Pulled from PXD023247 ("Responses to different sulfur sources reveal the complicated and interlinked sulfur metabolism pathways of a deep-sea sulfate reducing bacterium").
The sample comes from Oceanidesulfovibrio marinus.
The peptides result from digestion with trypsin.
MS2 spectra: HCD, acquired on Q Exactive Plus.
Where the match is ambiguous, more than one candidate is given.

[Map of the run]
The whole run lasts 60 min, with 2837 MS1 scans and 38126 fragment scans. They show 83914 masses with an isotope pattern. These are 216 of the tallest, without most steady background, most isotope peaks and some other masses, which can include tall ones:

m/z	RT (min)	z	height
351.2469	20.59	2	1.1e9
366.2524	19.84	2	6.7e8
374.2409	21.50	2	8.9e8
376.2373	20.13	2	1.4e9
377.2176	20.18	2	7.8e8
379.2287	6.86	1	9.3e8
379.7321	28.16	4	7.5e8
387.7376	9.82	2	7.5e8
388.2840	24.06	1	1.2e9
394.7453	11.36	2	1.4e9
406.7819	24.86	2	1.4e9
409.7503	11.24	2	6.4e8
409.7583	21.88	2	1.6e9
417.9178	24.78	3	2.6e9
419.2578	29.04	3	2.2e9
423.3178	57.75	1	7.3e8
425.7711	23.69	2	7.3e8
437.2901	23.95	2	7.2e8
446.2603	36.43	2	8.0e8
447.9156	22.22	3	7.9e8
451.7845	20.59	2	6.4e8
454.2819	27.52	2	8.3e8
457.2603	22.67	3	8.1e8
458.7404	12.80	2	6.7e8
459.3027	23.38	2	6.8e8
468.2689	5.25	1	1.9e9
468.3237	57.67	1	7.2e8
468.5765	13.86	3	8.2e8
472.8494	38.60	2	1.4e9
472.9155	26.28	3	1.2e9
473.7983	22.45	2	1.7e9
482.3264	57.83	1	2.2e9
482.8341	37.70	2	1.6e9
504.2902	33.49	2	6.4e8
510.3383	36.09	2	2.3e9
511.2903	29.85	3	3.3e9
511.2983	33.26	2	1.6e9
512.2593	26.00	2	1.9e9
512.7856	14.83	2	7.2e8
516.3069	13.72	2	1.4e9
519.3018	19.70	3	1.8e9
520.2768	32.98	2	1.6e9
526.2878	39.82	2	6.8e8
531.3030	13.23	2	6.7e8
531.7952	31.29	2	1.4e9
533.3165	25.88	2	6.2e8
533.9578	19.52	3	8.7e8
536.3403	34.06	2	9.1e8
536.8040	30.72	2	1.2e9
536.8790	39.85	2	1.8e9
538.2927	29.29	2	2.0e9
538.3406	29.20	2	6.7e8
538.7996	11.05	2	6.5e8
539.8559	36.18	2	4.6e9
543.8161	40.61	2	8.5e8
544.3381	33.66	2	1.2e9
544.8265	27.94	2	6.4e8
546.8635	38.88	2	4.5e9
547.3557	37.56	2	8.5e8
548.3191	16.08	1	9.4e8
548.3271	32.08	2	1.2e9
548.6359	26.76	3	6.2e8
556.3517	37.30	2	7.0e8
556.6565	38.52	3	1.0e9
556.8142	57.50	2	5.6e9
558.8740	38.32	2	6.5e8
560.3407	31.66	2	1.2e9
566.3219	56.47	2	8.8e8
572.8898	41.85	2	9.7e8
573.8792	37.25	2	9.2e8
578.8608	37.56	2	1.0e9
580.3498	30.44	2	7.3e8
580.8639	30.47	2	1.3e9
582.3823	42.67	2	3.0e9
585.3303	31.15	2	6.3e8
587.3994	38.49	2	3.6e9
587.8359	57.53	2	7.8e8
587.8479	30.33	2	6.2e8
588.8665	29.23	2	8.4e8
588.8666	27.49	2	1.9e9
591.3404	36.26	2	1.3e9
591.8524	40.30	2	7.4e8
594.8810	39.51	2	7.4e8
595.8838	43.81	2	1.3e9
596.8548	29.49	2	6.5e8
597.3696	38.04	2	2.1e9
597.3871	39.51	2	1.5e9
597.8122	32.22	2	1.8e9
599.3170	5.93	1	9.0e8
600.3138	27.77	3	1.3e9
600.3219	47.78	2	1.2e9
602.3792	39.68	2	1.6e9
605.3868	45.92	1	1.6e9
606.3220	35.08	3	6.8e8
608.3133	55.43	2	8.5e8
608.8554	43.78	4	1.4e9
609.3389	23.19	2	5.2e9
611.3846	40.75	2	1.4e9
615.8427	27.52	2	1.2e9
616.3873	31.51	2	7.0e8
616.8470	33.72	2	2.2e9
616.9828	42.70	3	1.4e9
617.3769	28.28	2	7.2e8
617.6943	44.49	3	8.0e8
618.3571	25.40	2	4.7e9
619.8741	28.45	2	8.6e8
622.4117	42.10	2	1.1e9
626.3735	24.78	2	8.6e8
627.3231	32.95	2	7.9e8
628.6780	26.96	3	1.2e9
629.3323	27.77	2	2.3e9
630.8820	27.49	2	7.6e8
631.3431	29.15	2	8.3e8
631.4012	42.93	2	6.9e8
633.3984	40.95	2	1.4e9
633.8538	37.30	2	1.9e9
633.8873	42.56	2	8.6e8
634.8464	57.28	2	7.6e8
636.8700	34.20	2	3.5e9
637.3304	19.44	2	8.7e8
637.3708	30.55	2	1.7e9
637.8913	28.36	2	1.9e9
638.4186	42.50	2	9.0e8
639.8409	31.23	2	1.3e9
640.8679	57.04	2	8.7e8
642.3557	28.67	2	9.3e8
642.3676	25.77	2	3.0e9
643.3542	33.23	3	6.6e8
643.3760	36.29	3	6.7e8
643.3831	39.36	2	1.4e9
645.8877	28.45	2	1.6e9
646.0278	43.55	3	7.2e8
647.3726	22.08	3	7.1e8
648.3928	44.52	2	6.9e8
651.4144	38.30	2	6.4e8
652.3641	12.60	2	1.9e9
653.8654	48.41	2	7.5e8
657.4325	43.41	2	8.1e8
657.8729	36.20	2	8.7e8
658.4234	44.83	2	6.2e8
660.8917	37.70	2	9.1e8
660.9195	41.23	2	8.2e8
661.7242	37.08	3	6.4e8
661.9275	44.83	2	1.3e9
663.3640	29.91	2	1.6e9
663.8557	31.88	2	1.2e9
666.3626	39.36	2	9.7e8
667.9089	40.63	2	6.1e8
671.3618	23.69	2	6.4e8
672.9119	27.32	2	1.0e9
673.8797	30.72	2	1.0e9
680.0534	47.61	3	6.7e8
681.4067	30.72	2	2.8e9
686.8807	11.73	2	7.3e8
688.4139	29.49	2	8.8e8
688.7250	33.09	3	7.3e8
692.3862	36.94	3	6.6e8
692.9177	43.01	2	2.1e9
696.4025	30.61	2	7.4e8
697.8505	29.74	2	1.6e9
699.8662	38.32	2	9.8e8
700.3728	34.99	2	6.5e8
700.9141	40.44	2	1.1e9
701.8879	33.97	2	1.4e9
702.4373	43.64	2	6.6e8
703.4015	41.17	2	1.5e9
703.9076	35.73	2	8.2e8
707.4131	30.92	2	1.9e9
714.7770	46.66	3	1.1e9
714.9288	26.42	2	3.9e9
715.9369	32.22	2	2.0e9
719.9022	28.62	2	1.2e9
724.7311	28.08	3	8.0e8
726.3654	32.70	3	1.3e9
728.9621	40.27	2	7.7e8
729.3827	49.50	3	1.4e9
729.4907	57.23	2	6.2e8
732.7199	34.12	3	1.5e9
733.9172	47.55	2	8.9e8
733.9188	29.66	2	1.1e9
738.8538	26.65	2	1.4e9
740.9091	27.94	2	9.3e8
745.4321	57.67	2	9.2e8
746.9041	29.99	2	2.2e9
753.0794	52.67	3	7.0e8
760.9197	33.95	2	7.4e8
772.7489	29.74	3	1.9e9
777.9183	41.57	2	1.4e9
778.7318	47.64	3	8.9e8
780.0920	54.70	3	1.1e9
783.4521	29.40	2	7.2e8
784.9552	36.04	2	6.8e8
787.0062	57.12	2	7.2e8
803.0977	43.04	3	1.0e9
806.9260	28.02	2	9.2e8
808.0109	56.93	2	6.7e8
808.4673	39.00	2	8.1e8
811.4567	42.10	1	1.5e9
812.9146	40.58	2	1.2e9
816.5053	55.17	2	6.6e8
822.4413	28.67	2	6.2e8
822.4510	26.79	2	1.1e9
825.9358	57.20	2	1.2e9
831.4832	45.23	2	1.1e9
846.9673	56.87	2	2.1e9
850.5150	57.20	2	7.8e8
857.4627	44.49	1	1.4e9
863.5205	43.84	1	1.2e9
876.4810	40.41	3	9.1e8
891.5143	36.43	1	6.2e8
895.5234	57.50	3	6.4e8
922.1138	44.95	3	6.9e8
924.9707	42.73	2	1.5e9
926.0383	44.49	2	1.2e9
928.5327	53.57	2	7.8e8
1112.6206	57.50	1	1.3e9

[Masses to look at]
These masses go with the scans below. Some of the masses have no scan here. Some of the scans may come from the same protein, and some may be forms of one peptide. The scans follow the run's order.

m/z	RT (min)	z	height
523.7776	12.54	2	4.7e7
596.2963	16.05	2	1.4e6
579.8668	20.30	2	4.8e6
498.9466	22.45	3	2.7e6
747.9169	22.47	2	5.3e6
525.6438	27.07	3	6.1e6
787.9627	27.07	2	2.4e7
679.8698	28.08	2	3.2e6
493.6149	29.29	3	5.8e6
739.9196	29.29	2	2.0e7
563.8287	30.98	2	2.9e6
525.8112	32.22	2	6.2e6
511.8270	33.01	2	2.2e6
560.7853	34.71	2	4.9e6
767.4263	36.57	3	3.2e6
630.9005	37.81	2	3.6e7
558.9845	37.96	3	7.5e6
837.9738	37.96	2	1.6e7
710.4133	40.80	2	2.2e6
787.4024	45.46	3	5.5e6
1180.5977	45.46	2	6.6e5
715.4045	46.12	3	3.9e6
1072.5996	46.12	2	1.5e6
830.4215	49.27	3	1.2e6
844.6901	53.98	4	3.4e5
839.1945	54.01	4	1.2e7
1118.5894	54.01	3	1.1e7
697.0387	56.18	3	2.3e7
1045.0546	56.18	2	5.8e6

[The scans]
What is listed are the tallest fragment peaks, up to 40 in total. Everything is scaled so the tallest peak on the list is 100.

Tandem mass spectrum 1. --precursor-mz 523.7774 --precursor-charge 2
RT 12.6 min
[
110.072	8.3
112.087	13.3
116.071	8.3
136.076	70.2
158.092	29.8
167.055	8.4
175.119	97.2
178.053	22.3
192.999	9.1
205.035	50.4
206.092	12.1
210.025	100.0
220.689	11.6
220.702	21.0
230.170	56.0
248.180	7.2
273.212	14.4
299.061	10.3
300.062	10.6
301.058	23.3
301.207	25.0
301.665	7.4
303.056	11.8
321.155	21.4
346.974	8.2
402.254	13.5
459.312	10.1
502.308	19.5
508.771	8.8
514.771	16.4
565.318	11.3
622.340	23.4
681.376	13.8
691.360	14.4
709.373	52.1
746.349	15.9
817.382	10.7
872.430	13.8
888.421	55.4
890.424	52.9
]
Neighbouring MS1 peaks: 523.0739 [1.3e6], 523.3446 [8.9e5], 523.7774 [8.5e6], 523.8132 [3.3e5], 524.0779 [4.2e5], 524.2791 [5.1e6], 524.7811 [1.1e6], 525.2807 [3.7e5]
Peak identities: 112.087 R-NH3 immonium | 136.076 Y immonium | 158.092 y1-NH3 | 175.119 y1 | 230.170 whole tag | 273.212 a1 | 301.207 b1 | 321.155 y2-NH3 | 402.254 b2 | 514.771 parent-H2O^2 | 565.318 b3 | 622.340 b4 | 681.376 a5 | 691.360 b5-H2O | 709.373 b5 | 746.349 y6 | 872.430 b6
Best hit: [TMT6plex]-ATYGSYR
Probability: 0.99
Protein: Thiamine thiazole synthase (thi4, A0A6P1ZGD2)

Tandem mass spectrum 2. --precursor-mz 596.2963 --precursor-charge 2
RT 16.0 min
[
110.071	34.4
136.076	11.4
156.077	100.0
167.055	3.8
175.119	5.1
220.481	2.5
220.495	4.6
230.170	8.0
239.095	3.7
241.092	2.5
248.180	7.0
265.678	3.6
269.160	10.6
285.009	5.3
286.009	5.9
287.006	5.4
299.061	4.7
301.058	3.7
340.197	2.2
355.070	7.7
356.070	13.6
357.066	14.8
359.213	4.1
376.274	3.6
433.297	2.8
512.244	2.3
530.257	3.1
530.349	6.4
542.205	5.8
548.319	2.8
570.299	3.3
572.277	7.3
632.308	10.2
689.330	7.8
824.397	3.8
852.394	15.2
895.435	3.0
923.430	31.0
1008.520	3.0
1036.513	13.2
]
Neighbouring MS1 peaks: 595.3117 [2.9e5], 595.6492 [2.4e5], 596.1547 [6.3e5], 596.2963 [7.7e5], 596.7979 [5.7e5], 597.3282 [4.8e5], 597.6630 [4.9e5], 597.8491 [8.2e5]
Peak identities: 110.071 H immonium | 136.076 Y immonium | 156.077 y1 | 230.170 whole tag | 269.160 y2 | 340.197 y3 | 359.213 b1 | 632.308 b4 | 689.330 b5 | 824.397 a6 | 852.394 b6 | 895.435 a7 | 923.430 b7 | 1008.520 a8 | 1036.513 b8
Best hit: [TMT6plex]-ETGDGYAIH
Probability: 0.99
Protein: Uncharacterized protein (DQK91_03240, A0A6P1ZKS8)

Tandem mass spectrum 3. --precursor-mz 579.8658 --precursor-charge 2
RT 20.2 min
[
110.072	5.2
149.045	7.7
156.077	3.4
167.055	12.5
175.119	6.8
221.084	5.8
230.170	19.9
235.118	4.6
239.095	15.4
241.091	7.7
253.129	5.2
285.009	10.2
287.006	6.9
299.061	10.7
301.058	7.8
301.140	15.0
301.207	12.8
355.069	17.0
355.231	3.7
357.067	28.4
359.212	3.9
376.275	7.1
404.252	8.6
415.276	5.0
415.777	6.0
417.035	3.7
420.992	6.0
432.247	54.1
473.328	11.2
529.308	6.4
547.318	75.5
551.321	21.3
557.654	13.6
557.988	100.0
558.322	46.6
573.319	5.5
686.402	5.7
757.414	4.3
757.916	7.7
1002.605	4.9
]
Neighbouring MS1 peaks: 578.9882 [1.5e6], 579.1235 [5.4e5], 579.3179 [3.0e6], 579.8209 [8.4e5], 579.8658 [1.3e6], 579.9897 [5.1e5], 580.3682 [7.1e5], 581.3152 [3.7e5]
Peak identities: 230.170 whole tag | 376.275 y1 | 473.328 y2 | 573.319 b4 | 686.402 b5
Best hit: [TMT6plex]-GTGQLPK[TMT6plex]
Probability: 0.90
Protein: Serine--tRNA ligase (serS, A0A6P1ZL60)

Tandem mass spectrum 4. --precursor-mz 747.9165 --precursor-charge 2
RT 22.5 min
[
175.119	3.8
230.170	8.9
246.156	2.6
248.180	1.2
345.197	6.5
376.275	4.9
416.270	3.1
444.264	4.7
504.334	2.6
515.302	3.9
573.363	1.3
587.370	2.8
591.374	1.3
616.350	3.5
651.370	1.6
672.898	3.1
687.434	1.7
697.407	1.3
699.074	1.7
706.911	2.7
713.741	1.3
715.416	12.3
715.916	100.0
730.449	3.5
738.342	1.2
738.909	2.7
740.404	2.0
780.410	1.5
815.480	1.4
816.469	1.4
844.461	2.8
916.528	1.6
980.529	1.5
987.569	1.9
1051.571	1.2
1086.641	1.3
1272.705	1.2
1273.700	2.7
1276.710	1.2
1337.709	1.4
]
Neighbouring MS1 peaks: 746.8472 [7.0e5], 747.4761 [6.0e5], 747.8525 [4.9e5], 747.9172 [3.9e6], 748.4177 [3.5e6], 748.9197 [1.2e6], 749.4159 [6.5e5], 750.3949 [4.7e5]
Peak identities: 230.170 whole tag | 345.197 b1 | 376.275 y1 | 416.270 a2 | 444.264 b2 | 504.334 y3 | 515.302 b3 | 587.370 y4-CH4SO | 616.350 b4 | 651.370 y4 | 697.407 b5-H2O | 715.416 b5 | 715.916 parent-CH4SO^2 | 738.909 parent-H2O^2 | 780.410 y5 | 815.480 y6-CH4SO | 816.469 a6 | 844.461 b6 | 916.528 y7-CH4SO | 980.529 y7 | 987.569 y8-CH4SO | 1051.571 y8 | 1086.641 y9-CH4SO
Best hit: [TMT6plex]-DVATVEM[Oxidation]GAK[TMT6plex]
Probability: 0.99
Protein: Multidrug efflux RND transporter permease subunit (E8L03_11760, A0ABX6NG15)

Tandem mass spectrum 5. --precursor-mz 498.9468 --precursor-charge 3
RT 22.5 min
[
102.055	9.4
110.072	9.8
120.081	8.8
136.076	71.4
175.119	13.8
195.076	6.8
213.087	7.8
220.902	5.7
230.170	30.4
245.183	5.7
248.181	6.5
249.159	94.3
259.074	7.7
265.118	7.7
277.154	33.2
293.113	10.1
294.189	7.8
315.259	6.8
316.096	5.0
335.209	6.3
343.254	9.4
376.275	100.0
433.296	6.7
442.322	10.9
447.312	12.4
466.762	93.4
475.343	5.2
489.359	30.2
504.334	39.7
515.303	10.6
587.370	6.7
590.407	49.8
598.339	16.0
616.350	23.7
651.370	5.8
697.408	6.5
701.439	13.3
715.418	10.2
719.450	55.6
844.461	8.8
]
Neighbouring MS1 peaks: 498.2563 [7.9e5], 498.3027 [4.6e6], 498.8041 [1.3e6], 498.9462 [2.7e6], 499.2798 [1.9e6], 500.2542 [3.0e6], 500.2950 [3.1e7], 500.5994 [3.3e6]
Same neutral mass as scan 4, in a different charge state and at about the same time. The peaks in common include scan 4's b3, b4, b5, b6, y1, y3 and y4.
Peak identities: 102.055 E immonium | 230.170 whole tag | 376.275 y1 | 447.312 y2 | 504.334 y3 | 515.303 b3 | 587.370 y4-CH4SO | 598.339 b4-H2O | 616.350 b4 | 651.370 y4 | 697.408 b5-H2O | 715.418 b5 | 844.461 b6
Best hit: [TMT6plex]-DVATVEM[Oxidation]GAK[TMT6plex]
Probability: 0.99
Protein: Multidrug efflux RND transporter permease subunit (E8L03_11760, A0ABX6NG15)

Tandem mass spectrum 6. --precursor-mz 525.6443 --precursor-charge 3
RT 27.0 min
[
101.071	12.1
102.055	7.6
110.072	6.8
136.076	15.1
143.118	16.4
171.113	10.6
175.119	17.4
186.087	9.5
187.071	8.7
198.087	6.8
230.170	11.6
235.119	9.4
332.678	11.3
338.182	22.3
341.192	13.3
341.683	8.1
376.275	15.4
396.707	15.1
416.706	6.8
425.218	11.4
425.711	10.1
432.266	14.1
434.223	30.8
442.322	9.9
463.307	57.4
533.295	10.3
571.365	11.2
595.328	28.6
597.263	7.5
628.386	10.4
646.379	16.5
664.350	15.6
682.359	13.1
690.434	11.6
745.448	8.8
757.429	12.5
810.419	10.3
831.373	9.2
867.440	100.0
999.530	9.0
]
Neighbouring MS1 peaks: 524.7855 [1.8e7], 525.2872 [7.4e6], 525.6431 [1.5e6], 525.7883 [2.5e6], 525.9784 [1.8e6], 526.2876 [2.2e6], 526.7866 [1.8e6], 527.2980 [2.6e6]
Peak identities: 101.071 Q immonium | 102.055 E immonium | 230.170 whole tag | 376.275 y1 | 442.322 b2 | 463.307 y2 | 571.365 b3 | 628.386 b4 | 690.434 y5 | 757.429 b5 | 999.530 b8
Best hit: [TMT6plex]-VIEGEQGGISK[TMT6plex]
Probability: 0.99
Protein: Site-specific DNA-methyltransferase (E8L03_10895, A0ABX6NIG6)

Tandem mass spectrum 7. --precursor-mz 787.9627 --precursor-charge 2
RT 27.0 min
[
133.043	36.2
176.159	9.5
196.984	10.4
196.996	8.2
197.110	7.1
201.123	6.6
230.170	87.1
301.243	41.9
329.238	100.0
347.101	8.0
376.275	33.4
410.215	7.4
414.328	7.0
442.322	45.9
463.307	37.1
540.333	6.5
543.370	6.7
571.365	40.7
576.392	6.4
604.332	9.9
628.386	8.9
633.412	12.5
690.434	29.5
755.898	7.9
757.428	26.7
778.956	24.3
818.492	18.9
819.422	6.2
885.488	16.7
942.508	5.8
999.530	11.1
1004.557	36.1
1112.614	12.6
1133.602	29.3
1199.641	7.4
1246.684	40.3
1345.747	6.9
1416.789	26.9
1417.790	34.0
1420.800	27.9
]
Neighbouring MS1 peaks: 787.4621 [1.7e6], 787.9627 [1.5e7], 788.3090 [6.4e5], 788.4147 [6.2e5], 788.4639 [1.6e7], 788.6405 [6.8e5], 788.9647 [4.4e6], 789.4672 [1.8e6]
The same neutral mass as scan 6, in a different charge state and at about the same time. Shared peaks include scan 6's b2, b3, b4, b5, b8, y1, y2 and y5.
Peak identities: 201.123 int IS | 230.170 whole tag | 301.243 a1 | 329.238 b1 | 376.275 y1 | 414.328 a2 | 442.322 b2 | 463.307 y2 | 543.370 a3 | 571.365 b3 | 576.392 y3 | 628.386 b4 | 633.412 y4 | 690.434 y5 | 757.428 b5 | 778.956 parent-H2O^2 | 818.492 y6 | 885.488 b6 | 942.508 b7 | 999.530 b8 | 1004.557 y8 | 1112.614 b9 | 1133.602 y9 | 1199.641 b10 | 1246.684 y10
Best hit: [TMT6plex]-VIEGEQGGISK[TMT6plex]
Probability: 0.99
Protein: Site-specific DNA-methyltransferase (E8L03_10895, A0ABX6NIG6)

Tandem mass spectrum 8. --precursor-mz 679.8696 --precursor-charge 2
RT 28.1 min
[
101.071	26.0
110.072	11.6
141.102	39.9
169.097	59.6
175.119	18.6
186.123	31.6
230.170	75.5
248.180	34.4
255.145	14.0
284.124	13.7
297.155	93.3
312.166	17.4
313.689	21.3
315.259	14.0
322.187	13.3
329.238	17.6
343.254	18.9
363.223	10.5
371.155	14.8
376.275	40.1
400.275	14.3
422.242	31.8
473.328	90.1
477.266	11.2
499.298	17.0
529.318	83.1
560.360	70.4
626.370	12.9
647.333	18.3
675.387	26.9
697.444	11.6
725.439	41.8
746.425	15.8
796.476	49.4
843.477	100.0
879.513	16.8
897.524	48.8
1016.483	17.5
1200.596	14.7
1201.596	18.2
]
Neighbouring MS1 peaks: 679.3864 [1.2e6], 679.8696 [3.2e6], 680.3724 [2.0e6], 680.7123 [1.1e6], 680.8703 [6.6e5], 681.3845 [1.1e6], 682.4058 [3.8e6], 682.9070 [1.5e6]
Peak identities: 101.071 Q immonium | 175.119 y1 | 230.170 whole tag | 255.145 y2-NH3 | 312.166 y3-NH3 | 315.259 a1 | 343.254 b1 | 499.298 y5 | 1016.483 y9
Best hit: [TMT6plex]-IMEQEGLGPR
Probability: 0.90
Protein: Multidrug efflux RND transporter permease subunit (E8L03_11760, A0ABX6NG15)
Probable co-eluting peptide: [TMT6plex]-VAEPVATPAQPADSPK[TMT6plex]/3 at m/z 679.39, with 376.275 y1 | 400.275 b2 | 473.328 y2 | 529.318 b3 | 560.360 y3 | 626.370 b4 | 675.387 y4 | 725.439 b5 | 746.425 y5 | 796.476 b6 | 843.477 y6 | 897.524 b7

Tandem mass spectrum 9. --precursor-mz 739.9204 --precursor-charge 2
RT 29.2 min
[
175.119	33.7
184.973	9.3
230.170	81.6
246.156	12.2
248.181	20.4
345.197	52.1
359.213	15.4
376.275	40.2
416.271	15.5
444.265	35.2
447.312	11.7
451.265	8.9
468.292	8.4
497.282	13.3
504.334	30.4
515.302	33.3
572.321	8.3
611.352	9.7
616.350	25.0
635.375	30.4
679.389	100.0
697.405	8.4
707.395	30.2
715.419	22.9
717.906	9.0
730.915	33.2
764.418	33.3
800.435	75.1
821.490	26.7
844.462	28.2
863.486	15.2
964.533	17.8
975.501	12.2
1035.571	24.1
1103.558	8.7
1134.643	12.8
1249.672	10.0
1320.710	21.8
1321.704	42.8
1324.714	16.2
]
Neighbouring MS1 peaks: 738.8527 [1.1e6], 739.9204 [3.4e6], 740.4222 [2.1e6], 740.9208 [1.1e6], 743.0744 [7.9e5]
Against scan 4, the neutral mass is about 15.99 Da lighter. Shared peaks include that scan's b1, b2, b3, b4, b5, b6, y1 and y3. Shifted by that mass: that scan's y4 to 635.375, y5 to 764.418, y7 to 964.533, y8 to 1035.571.
Peak identities: 230.170 whole tag | 345.197 b1 | 376.275 y1 | 416.271 a2 | 444.265 b2 | 447.312 y2 | 504.334 y3 | 515.302 b3 | 616.350 b4 | 635.375 y4 | 697.405 b5-H2O | 715.419 b5 | 730.915 parent-H2O^2 | 764.418 y5 | 844.462 b6 | 863.486 y6 | 964.533 y7 | 975.501 b7 | 1035.571 y8 | 1103.558 b9 | 1134.643 y9
Best hit: [TMT6plex]-DVATVEMGAK[TMT6plex]
Probability: 0.99
Protein: Multidrug efflux RND transporter permease subunit (E8L03_11760, A0ABX6NG15)

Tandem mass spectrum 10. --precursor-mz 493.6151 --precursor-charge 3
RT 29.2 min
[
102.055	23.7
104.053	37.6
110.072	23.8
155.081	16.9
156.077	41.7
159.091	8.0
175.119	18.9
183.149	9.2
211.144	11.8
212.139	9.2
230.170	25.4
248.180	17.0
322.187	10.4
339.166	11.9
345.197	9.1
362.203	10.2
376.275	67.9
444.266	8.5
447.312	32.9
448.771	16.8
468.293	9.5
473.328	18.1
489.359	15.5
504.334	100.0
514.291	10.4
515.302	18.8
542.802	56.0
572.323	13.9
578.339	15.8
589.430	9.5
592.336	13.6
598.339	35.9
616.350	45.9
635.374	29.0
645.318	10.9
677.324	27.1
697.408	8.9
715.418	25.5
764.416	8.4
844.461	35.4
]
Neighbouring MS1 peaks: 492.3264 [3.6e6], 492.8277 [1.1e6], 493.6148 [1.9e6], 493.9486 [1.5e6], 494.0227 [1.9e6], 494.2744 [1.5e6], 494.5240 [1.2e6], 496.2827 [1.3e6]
Same neutral mass as scan 9, at another charge and at about the same time. Recurring here: that scan's b4, b5, b6, y1, y2, y3, y4 and y5.
Peak identities: 102.055 E immonium | 104.053 M immonium | 230.170 whole tag | 345.197 b1 | 376.275 y1 | 444.266 b2 | 447.312 y2 | 504.334 y3 | 515.302 b3 | 598.339 b4-H2O | 616.350 b4 | 635.374 y4 | 697.408 b5-H2O | 715.418 b5 | 764.416 y5 | 844.461 b6
Best hit: [TMT6plex]-DVATVEMGAK[TMT6plex]
Probability: 0.99
Protein: Multidrug efflux RND transporter permease subunit (E8L03_11760, A0ABX6NG15)

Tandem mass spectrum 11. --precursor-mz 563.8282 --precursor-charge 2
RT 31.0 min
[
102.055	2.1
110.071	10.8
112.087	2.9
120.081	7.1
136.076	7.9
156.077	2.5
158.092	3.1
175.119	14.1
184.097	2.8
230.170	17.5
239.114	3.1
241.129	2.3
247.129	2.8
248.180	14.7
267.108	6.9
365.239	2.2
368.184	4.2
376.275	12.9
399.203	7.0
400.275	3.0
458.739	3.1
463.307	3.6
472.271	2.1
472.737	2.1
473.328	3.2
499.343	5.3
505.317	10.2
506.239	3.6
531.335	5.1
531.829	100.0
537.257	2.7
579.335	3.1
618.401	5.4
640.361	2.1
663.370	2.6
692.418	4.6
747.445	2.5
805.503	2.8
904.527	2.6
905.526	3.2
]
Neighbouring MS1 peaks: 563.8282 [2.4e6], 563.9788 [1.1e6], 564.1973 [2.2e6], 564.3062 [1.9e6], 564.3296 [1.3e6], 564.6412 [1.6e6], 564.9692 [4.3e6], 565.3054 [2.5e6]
Peak identities: 112.087 R-NH3 immonium | 136.076 Y immonium | 158.092 y1-NH3 | 175.119 y1 | 230.170 whole tag | 365.239 a1 | 531.829 parent-CH4SO^2 | 579.335 b3 | 692.418 b4 | 805.503 b5
Best hit: [TMT6plex]-YSVILM[Oxidation]R
Probability: 0.90
Protein: Uncharacterized protein (DQK91_03240, A0A6P1ZKS8)

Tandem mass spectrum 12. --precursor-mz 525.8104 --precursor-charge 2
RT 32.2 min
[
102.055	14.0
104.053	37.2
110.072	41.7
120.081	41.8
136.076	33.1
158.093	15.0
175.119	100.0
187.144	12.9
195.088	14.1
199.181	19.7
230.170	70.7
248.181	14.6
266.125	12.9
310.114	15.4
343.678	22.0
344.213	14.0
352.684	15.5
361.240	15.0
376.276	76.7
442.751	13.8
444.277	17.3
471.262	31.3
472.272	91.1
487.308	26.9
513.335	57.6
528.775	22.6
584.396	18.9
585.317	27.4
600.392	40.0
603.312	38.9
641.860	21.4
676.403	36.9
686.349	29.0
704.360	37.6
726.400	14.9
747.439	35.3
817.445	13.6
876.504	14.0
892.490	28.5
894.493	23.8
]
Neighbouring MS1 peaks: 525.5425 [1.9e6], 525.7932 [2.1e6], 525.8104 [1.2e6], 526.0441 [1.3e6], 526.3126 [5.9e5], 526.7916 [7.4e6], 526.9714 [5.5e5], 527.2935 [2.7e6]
Peak identities: 102.055 E immonium | 120.081 F immonium | 158.093 y1-NH3 | 175.119 y1 | 230.170 whole tag | 487.308 b3 | 600.392 b4 | 876.504 b6
Best hit: [TMT6plex]-SVALFER
Probability: 0.95
Protein: Thiamine thiazole synthase (thi4, A0A6P1ZGD2)

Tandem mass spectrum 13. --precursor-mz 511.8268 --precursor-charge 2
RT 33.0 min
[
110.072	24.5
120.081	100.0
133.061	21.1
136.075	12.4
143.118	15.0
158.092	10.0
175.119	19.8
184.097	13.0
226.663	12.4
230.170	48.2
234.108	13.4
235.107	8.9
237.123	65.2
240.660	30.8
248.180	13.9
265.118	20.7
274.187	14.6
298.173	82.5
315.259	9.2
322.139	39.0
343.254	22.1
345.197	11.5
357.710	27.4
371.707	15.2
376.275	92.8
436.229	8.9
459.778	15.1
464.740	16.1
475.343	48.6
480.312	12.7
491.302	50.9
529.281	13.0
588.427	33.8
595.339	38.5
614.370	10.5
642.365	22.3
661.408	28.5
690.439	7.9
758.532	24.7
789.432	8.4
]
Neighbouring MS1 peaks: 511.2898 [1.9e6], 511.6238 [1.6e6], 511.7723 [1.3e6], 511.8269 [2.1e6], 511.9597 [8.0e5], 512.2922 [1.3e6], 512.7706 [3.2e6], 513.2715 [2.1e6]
Peak identities: 136.075 Y immonium | 230.170 whole tag | 237.123 a2 | 265.118 b2 | 322.139 b3 | 376.275 y1 | 475.343 y2 | 588.427 y3 | 758.532 y5
Best hit: TYGLLVK[TMT6plex]
Probability: 0.98
Protein: Uncharacterized protein (DQK91_03240, A0A6P1ZKS8)

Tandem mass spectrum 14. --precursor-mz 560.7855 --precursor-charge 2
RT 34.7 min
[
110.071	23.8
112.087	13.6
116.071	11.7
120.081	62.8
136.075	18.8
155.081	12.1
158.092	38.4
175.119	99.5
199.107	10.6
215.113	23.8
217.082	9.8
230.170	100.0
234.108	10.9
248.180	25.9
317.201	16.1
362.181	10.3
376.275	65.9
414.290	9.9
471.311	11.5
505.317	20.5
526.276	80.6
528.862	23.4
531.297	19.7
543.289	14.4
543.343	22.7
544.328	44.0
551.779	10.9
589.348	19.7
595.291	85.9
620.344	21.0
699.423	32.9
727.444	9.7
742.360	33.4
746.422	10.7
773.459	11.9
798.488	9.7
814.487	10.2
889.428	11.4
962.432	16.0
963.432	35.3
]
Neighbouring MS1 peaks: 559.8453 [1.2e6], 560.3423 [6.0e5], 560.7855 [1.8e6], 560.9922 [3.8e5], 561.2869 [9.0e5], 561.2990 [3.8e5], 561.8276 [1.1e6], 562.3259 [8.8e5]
Peak identities: 112.087 R-NH3 immonium | 120.081 F immonium | 136.075 Y immonium | 158.092 y1-NH3 | 175.119 y1 | 215.113 y2-NH3 | 230.170 whole tag | 317.201 b1 | 362.181 y3-NH3 | 526.276 y4 | 551.779 parent-H2O^2 | 595.291 b3 | 742.360 b4 | 889.428 b5
Best hit: [TMT6plex]-SYDFFGR
Probability: 0.99
Protein: Multidrug efflux RND transporter permease subunit (E8L03_11760, A0ABX6NG15)

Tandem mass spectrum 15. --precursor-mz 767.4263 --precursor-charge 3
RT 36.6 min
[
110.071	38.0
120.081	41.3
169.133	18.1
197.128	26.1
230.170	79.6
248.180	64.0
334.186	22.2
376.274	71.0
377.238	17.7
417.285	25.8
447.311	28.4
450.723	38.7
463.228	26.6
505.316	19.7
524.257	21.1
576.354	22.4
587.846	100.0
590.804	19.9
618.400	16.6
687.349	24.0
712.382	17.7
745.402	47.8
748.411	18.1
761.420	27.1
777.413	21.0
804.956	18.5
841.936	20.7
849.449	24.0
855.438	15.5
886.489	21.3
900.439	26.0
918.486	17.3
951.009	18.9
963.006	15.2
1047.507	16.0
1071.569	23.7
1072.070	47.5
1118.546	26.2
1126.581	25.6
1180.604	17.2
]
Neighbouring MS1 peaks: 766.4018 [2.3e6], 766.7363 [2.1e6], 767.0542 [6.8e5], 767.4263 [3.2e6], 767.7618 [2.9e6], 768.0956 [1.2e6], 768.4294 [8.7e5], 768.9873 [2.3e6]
Peak identities: 120.081 F immonium | 230.170 whole tag | 376.274 y1 | 377.238 b1 | 417.285 b3^2 | 505.316 y2 | 587.846 b6^2 | 618.400 y3 | 761.420 parent-H2O^3 | 777.413 b9^2 | 841.936 b10^2 | 963.006 b12^2 | 1126.581 y7
Best hit: [TMT6plex]-FVK[TMT6plex]PEDSYEELEK[TMT6plex]
Probability: 0.99
Protein: Serine--tRNA ligase (serS, A0A6P1ZL60)
Probable co-eluting peptide: [TMT6plex]-HFEAGEFAPSFGSEEAK[TMT6plex]/3 at m/z 766.72, with 447.311 y2 | 576.354 y3 | 849.449 y6 | 900.439 b6 | 1047.507 b7 | 1118.546 b8 | 1180.604 y9

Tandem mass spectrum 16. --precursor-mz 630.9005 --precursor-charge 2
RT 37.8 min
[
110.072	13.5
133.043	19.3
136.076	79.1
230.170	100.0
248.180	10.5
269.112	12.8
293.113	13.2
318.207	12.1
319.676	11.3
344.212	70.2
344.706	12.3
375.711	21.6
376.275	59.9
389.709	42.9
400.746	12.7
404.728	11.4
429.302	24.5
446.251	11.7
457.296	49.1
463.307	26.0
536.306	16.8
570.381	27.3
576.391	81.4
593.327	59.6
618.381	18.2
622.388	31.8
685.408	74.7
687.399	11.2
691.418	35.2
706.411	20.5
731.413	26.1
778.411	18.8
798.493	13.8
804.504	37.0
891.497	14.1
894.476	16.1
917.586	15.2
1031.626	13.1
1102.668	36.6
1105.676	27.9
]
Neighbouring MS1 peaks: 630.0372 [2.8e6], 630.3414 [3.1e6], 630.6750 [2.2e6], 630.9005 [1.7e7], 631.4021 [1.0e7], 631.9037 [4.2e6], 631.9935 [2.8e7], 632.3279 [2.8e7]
Peak identities: 230.170 whole tag | 344.212 b1 | 376.275 y1 | 429.302 a2 | 457.296 b2 | 463.307 y2 | 570.381 b3 | 576.391 y3 | 622.388 parent-NH3^2 | 685.408 b4 | 691.418 y4 | 798.493 b5 | 804.504 y5 | 917.586 y6
Best hit: [TMT6plex]-NIIDLSK[TMT6plex]
Probability: 0.99
Protein: Site-specific DNA-methyltransferase (E8L03_10895, A0ABX6NIG6)

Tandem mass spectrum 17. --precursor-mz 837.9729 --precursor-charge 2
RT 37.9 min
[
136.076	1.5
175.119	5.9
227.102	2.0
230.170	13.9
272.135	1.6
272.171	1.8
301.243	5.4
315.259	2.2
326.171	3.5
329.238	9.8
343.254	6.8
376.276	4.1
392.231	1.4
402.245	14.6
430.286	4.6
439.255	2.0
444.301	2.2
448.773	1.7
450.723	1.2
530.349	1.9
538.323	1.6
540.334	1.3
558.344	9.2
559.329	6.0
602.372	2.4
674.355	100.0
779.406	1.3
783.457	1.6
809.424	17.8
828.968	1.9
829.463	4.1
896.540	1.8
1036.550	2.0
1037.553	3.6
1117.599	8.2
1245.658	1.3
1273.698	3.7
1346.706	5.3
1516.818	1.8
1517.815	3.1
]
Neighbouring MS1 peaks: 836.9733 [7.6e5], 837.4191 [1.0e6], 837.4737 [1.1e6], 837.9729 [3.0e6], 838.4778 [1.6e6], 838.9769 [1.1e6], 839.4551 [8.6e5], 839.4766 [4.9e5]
Peak identities: 136.076 Y immonium | 175.119 y1 | 230.170 whole tag | 272.135 y2-NH3 | 301.243 a1 | 329.238 b1 | 402.245 y3 | 430.286 b2 | 530.349 a3 | 540.334 b3-H2O | 558.344 b3 | 779.406 y6 | 783.457 b5 | 828.968 parent-H2O^2 | 829.463 parent-NH3^2 | 896.540 b6 | 1117.599 y9 | 1245.658 y10 | 1273.698 b9 | 1346.706 y11
Best hit: [TMT6plex]-VTQPQLYVDLNR
Probability: 0.99
Protein: Multidrug efflux RND transporter permease subunit (E8L03_11760, A0ABX6NG15)

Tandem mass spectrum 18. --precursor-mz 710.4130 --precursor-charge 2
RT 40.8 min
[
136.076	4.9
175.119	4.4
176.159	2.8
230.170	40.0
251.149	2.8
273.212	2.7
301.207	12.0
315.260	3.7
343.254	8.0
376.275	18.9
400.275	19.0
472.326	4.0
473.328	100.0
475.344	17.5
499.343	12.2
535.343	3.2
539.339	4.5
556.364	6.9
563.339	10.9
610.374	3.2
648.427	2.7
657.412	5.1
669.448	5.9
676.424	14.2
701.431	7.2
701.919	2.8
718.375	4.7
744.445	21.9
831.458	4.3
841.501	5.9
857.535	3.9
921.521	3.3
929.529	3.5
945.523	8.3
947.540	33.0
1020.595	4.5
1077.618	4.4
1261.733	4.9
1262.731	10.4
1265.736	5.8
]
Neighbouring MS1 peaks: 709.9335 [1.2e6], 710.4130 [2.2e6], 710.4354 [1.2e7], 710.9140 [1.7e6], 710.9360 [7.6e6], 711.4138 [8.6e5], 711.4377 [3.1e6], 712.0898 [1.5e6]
Peak identities: 230.170 whole tag | 376.275 y1
Best hit: [TMT6plex]-WQTVWNK[TMT6plex]
Probability: 0.25
Runners-up: [TMT6plex]-AVGGK[TMT6plex]SNGDR selected as M+1 - 0.10; none of these - 0.65
Protein: ParA family protein (DQK91_12880, A0A6P1ZEX7), if the peptide is right
Probable co-eluting peptide: [TMT6plex]-LGYLPGDVK[TMT6plex]/2 at m/z 710.43, with 400.275 b2 | 475.344 y2 | 563.339 b3 | 676.424 b4 | 744.445 y5 | 857.535 y6 | 945.523 b7 | 1020.595 y7 | 1077.618 y8

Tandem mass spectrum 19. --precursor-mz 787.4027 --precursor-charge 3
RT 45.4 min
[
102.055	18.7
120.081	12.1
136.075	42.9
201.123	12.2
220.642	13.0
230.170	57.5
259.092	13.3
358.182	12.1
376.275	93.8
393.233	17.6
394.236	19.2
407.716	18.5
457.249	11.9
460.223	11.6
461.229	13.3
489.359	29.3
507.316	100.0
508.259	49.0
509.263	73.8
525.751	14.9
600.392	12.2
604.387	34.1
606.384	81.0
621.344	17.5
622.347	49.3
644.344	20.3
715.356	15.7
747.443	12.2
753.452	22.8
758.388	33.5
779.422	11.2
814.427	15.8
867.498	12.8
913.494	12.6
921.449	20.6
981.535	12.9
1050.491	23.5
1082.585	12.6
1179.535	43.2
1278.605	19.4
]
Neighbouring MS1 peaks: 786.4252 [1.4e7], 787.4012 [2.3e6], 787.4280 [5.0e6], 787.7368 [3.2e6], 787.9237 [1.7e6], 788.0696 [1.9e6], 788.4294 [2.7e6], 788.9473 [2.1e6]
Peak identities: 102.055 E immonium | 120.081 F immonium | 136.075 Y immonium | 201.123 int VT | 230.170 whole tag | 259.092 int EE | 376.275 y1 | 507.316 y2 | 606.384 y3 | 644.344 b4 | 753.452 y4 | 758.388 b5 | 867.498 y5 | 921.449 b6 | 981.535 y6 | 1050.491 b7 | 1082.585 y7 | 1179.535 b8 | 1278.605 b9
Best hit: [TMT6plex]-ELGDNYEEVTNNFVMK[TMT6plex]
Probability: 0.99
Protein: Site-specific DNA-methyltransferase (E8L03_10895, A0ABX6NIG6)

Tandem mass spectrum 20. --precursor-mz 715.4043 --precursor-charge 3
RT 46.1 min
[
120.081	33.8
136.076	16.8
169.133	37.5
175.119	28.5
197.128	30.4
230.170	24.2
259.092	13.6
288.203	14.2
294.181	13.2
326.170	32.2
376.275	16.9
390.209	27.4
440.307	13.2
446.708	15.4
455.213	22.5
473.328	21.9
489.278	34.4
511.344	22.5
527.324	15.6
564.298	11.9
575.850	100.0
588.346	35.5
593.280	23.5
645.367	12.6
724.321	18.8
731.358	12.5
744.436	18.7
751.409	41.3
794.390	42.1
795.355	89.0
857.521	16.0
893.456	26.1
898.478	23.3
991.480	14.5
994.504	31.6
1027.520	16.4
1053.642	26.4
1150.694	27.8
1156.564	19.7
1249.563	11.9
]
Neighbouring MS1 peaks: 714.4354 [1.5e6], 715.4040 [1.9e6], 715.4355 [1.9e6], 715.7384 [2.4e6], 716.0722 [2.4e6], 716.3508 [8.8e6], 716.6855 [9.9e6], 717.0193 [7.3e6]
Peak identities: 136.076 Y immonium | 175.119 y1 | 230.170 whole tag | 288.203 y2 | 294.181 int PPV | 527.324 y10^2 | 564.298 b3 | 575.850 y11^2 | 645.367 y6 | 744.436 y7 | 794.390 b5 | 857.521 y8 | 893.456 b6 | 994.504 b7 | 1053.642 y10 | 1150.694 y11
Best hit: [TMT6plex]-NGYTEVTPPVIVNATALR
Probability: 0.99
Protein: Serine--tRNA ligase (serS, A0A6P1ZL60)

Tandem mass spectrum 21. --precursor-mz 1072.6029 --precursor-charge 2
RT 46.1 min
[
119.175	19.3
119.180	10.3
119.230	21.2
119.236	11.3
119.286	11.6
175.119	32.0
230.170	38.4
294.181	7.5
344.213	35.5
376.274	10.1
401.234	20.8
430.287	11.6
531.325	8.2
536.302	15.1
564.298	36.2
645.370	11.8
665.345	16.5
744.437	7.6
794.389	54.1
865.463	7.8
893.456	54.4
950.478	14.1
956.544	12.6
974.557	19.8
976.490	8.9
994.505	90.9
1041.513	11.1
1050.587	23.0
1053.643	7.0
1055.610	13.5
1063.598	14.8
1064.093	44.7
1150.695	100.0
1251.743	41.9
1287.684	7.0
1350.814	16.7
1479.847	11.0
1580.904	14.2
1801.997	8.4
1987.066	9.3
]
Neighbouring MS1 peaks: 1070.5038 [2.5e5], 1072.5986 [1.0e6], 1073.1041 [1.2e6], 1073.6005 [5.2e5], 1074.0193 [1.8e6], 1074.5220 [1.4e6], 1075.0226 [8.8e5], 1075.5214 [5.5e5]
The same neutral mass as scan 20, at another charge and at about the same time. The peaks in common include scan 20's b5, b6, b7, y1, y6, y7, y10 and y11.
Peak identities: 175.119 y1 | 230.170 whole tag | 294.181 int PPV | 344.213 b1 | 401.234 b2 | 531.325 y5 | 536.302 a3 | 564.298 b3 | 645.370 y6 | 665.345 b4 | 744.437 y7 | 794.389 b5 | 865.463 a6 | 893.456 b6 | 976.490 b7-H2O | 994.505 b7 | 1053.643 y10 | 1063.598 parent-H2O^2 | 1064.093 parent-NH3^2 | 1150.695 y11 | 1251.743 y12 | 1287.684 b10 | 1350.814 y13 | 1479.847 y14 | 1580.904 y15
Best hit: [TMT6plex]-NGYTEVTPPVIVNATALR
Probability: 0.99
Protein: Serine--tRNA ligase (serS, A0A6P1ZL60)

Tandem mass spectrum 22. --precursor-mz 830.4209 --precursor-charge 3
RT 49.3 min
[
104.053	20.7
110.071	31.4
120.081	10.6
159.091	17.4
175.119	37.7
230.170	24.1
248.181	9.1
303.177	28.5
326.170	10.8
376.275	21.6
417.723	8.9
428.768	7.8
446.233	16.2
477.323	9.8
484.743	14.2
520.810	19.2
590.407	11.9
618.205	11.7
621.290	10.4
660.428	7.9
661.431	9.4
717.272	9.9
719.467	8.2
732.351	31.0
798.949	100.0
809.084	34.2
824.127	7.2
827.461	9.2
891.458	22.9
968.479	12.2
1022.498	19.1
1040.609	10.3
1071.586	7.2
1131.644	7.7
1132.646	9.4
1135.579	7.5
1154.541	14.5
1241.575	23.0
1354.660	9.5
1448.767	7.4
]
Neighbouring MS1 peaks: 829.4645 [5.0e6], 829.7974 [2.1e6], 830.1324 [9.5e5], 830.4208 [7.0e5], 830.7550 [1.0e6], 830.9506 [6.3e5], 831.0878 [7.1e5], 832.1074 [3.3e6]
Peak identities: 104.053 M immonium | 110.071 H immonium | 120.081 F immonium | 175.119 y1 | 230.170 whole tag | 484.743 y8^2 | 621.290 y11^2 | 732.351 y6 | 809.084 parent-CH4SO^3 | 827.461 b7-CH4SO | 891.458 b7 | 968.479 y8 | 1022.498 b8 | 1071.586 b9-CH4SO | 1135.579 b9 | 1154.541 y10 | 1241.575 y11 | 1354.660 y12
Best hit: [TMT6plex]-M[Oxidation]GPVFGGMLLSGEHVAEEIDR
Probability: 0.90
Protein: Thiamine thiazole synthase (thi4, A0A6P1ZGD2)

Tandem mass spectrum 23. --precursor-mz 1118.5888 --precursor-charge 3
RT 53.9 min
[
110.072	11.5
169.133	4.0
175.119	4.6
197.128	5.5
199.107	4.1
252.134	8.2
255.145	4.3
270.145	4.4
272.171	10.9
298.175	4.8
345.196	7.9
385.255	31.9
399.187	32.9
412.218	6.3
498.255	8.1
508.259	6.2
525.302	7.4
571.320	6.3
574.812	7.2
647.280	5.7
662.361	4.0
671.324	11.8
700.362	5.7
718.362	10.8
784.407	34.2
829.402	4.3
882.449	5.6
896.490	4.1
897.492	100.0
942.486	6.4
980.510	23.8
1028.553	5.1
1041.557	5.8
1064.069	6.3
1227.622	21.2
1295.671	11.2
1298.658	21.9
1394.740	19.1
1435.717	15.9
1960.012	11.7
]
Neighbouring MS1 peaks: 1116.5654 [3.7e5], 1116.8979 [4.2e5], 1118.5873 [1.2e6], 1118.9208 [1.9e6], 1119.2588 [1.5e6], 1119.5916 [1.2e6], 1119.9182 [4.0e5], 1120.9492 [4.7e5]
Peak identities: 110.072 H immonium | 169.133 int VP-CO | 175.119 y1 | 197.128 int VP | 199.107 int PT | 252.134 int PTA-H2O | 255.145 y2-NH3 | 270.145 int PTA | 272.171 y2 | 298.175 int PVT | 345.196 b1 | 385.255 y3 | 399.187 int PTAE | 412.218 int PVTN | 498.255 int PTAEV | 508.259 b2 | 525.302 int PVTNL | 571.320 y5 | 662.361 int PVTNLH | 671.324 b3 | 700.362 y6 | 718.362 y13^2 | 784.407 b4 | 829.402 y7 | 882.449 y16^2 | 897.492 b5 | 942.486 y8 | 980.510 y18^2 | 1028.553 b16^2 | 1041.557 y9 | 1064.069 b17^2 | 1227.622 y11 | 1295.671 b9 | 1298.658 y12 | 1394.740 b10 | 1435.717 y13 | 1960.012 y18
Best hit: [TMT6plex]-DYYLIPTAEVPVTNLHAGEVLEEADLPR
Probability: 0.99
Protein: Serine--tRNA ligase (serS, A0A6P1ZL60)

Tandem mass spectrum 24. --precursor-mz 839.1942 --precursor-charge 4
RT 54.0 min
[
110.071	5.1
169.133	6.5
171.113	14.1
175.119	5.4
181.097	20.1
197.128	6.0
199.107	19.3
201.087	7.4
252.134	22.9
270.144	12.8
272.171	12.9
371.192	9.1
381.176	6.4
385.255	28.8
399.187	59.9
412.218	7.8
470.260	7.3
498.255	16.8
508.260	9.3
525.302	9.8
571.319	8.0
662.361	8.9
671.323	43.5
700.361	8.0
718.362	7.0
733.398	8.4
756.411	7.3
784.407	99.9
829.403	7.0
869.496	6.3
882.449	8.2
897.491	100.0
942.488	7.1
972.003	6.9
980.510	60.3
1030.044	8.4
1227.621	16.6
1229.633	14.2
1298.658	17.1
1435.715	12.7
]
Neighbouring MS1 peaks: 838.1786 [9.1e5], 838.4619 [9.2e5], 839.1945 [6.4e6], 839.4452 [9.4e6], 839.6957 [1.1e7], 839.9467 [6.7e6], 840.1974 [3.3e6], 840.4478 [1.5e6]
The same neutral mass as scan 23, at another charge and at about the same time. The peaks in common include that scan's y7, y8, y11, y12, y13, y13^2, y16^2 and y18^2.
Peak identities: 110.071 H immonium | 169.133 int VP-CO | 171.113 int PT-CO | 175.119 y1 | 181.097 int PT-H2O | 197.128 int VP | 199.107 int PT | 201.087 int AE | 252.134 int PTA-H2O | 270.144 int PTA | 272.171 y2 | 385.255 y3 | 399.187 int PTAE | 412.218 int PVTN | 498.255 int PTAEV | 508.260 b2 | 525.302 int PVTNL | 571.319 y5 | 662.361 int PVTNLH | 671.323 b3 | 700.361 y6 | 718.362 y13^2 | 756.411 a4 | 784.407 b4 | 829.403 y7 | 869.496 a5 | 882.449 y16^2 | 897.491 b5 | 942.488 y8 | 972.003 y18-NH3^2 | 980.510 y18^2 | 1030.044 y19^2 | 1227.621 y11 | 1298.658 y12 | 1435.715 y13
Best hit: [TMT6plex]-DYYLIPTAEVPVTNLHAGEVLEEADLPR
Probability: 0.99
Protein: Serine--tRNA ligase (serS, A0A6P1ZL60)

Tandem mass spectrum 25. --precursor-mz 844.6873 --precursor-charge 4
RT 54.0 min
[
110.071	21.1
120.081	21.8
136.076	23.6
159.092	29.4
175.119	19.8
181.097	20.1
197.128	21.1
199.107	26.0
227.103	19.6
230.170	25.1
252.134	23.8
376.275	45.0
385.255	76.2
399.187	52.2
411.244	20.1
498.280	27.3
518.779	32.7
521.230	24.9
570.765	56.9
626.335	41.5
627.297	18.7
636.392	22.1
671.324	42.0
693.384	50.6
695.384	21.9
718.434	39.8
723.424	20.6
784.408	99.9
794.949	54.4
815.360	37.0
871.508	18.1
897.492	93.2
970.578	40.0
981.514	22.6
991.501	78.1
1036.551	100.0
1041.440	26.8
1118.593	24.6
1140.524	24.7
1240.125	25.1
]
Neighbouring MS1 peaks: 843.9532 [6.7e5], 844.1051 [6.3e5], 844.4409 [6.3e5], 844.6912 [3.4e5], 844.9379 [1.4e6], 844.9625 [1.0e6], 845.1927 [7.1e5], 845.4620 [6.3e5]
Peak identities: 110.071 H immonium | 136.076 Y immonium | 175.119 y1 | 230.170 whole tag | 385.255 y3 | 399.187 int PTAE | 671.324 b3 | 784.408 b4 | 897.492 b5 | 991.501 y18^2 | 1240.125 y23^2
Best hit: [TMT6plex]-DYYLIPTAEVPVTNLHAGEVLEEADLPR and a sodium ion in place of a proton (+21.982 Da), position not fixed by the fragments
Probability: 0.40
Runners-up: none of these - 0.60
Protein: Serine--tRNA ligase (serS, A0A6P1ZL60), if the peptide is right

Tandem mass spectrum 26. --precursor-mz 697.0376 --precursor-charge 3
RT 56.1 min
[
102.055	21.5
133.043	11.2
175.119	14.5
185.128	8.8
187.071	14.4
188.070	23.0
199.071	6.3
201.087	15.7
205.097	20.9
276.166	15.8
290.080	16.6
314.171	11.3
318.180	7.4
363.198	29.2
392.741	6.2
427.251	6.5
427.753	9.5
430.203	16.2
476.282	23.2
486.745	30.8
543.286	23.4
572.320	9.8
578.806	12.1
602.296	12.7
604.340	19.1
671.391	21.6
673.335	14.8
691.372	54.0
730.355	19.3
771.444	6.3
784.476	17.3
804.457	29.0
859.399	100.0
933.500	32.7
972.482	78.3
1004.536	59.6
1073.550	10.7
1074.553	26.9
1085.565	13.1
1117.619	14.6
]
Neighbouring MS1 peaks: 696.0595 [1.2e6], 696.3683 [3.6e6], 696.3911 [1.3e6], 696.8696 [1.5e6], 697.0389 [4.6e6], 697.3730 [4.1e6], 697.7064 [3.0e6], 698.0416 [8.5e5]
Peak identities: 102.055 E immonium | 175.119 y1 | 185.128 int IA | 187.071 int GE | 201.087 int AE | 276.166 y2 | 314.171 int IAE | 363.198 y3 | 427.251 int ELIA | 476.282 y4 | 602.296 b4 | 604.340 y5 | 673.335 b5 | 691.372 y6 | 730.355 b6 | 804.457 y7 | 859.399 b7 | 933.500 y8 | 972.482 b8 | 1004.536 y9 | 1085.565 b9 | 1117.619 y10
Best hit: [TMT6plex]-AGEDAGELIAELSQISTR
Probability: 0.99
Protein: Serine--tRNA ligase (serS, A0A6P1ZL60)

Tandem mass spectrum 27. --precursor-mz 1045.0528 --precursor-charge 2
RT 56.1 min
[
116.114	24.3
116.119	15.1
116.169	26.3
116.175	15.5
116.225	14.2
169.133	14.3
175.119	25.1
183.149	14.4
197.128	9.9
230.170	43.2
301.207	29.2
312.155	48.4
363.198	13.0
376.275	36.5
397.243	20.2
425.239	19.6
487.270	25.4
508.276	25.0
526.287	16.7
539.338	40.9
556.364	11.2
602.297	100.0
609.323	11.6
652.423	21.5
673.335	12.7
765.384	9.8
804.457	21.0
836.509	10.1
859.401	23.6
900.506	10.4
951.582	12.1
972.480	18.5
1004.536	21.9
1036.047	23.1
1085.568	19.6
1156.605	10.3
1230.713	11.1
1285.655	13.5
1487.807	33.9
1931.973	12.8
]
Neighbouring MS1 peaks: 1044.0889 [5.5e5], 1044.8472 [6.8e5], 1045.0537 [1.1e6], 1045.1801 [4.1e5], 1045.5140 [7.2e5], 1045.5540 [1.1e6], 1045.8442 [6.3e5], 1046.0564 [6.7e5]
The same neutral mass as scan 26, in a different charge state and at about the same time. Shared peaks include that scan's b5, b7, b8, b9, y1, y3, y7 and y9.
Peak identities: 175.119 y1 | 230.170 whole tag | 301.207 b1 | 363.198 y3 | 487.270 b3 | 602.297 b4 | 673.335 b5 | 804.457 y7 | 859.401 b7 | 972.480 b8 | 1004.536 y9 | 1036.047 parent-H2O^2 | 1085.568 b9 | 1156.605 b10 | 1230.713 y11 | 1285.655 b11 | 1487.807 y14
Best hit: [TMT6plex]-AGEDAGELIAELSQISTR
Probability: 0.99
Protein: Serine--tRNA ligase (serS, A0A6P1ZL60)

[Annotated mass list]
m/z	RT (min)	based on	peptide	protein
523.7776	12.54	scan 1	[TMT6plex]-ATYGSYR	thi4
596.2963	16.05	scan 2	[TMT6plex]-ETGDGYAIH	Uncharacterized protein (A0A6P1ZKS8)
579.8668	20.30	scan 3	[TMT6plex]-GTGQLPK[TMT6plex]	serS
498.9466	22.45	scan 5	[TMT6plex]-DVATVEM[Oxidation]GAK[TMT6plex]	Multidrug efflux RND transporter permease subunit (A0ABX6NG15)
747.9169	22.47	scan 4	[TMT6plex]-DVATVEM[Oxidation]GAK[TMT6plex]	Multidrug efflux RND transporter permease subunit (A0ABX6NG15)
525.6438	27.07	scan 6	[TMT6plex]-VIEGEQGGISK[TMT6plex]	Site-specific DNA-methyltransferase (A0ABX6NIG6)
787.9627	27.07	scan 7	[TMT6plex]-VIEGEQGGISK[TMT6plex]	Site-specific DNA-methyltransferase (A0ABX6NIG6)
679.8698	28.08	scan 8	[TMT6plex]-IMEQEGLGPR	Multidrug efflux RND transporter permease subunit (A0ABX6NG15)
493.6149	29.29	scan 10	[TMT6plex]-DVATVEMGAK[TMT6plex]	Multidrug efflux RND transporter permease subunit (A0ABX6NG15)
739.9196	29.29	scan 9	[TMT6plex]-DVATVEMGAK[TMT6plex]	Multidrug efflux RND transporter permease subunit (A0ABX6NG15)
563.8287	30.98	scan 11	[TMT6plex]-YSVILM[Oxidation]R	Uncharacterized protein (A0A6P1ZKS8)
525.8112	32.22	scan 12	[TMT6plex]-SVALFER	thi4
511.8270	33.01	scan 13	TYGLLVK[TMT6plex]	Uncharacterized protein (A0A6P1ZKS8)
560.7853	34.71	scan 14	[TMT6plex]-SYDFFGR	Multidrug efflux RND transporter permease subunit (A0ABX6NG15)
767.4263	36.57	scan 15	[TMT6plex]-FVK[TMT6plex]PEDSYEELEK[TMT6plex]	serS
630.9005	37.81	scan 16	[TMT6plex]-NIIDLSK[TMT6plex]	Site-specific DNA-methyltransferase (A0ABX6NIG6)
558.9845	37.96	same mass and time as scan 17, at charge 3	[TMT6plex]-VTQPQLYVDLNR	Multidrug efflux RND transporter permease subunit (A0ABX6NG15)
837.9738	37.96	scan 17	[TMT6plex]-VTQPQLYVDLNR	Multidrug efflux RND transporter permease subunit (A0ABX6NG15)
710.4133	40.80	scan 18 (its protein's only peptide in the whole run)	[TMT6plex]-WQTVWNK[TMT6plex] (only a guess)	ParA family protein (A0A6P1ZEX7), if the peptide is right (rests on one peptide)
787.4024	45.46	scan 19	[TMT6plex]-ELGDNYEEVTNNFVMK[TMT6plex]	Site-specific DNA-methyltransferase (A0ABX6NIG6)
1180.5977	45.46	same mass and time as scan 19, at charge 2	[TMT6plex]-ELGDNYEEVTNNFVMK[TMT6plex]	Site-specific DNA-methyltransferase (A0ABX6NIG6)
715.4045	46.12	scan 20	[TMT6plex]-NGYTEVTPPVIVNATALR	serS
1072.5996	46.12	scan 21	[TMT6plex]-NGYTEVTPPVIVNATALR	serS
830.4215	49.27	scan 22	[TMT6plex]-M[Oxidation]GPVFGGMLLSGEHVAEEIDR	thi4
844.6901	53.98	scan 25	[TMT6plex]-DYYLIPTAEVPVTNLHAGEVLEEADLPR, carrying a sodium ion in place of a proton (+21.982 Da) at an undetermined site (only a guess)	serS, if the peptide is right
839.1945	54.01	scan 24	[TMT6plex]-DYYLIPTAEVPVTNLHAGEVLEEADLPR	serS
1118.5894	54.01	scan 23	[TMT6plex]-DYYLIPTAEVPVTNLHAGEVLEEADLPR	serS
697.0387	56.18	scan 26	[TMT6plex]-AGEDAGELIAELSQISTR	serS
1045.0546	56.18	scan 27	[TMT6plex]-AGEDAGELIAELSQISTR	serS

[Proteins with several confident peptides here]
- Scans 1, 12 and 22: 3 peptides of Thiamine thiazole synthase (thi4, A0A6P1ZGD2). These scans cover residues 52-58 and 234-261 of its 267 residues.
- Scans 2, 11 and 13: 3 peptides of Uncharacterized protein (DQK91_03240, A0A6P1ZKS8). These scans cover residues 6-12, 172-180 and 242-248 of its 270 residues.
- Scans 3, 15, 20, 21, 23, 24, 26 and 27: 5 peptides of Serine--tRNA ligase (serS, A0A6P1ZL60). These scans cover residues 65-82, 189-213, 225-252 and 289-301 of its 427 residues. Scan 25 may belong here too.
- Scans 4, 5, 8, 9, 10, 14 and 17: 4 peptides of Multidrug efflux RND transporter permease subunit (E8L03_11760, A0ABX6NG15). These scans cover residues 265-281, 420-429 and 718-729 of its 1055 residues.
- Scans 6, 7, 16 and 19: 3 peptides of Site-specific DNA-methyltransferase (E8L03_10895, A0ABX6NIG6). These scans cover residues 224-239, 261-267 and 397-407 of its 537 residues.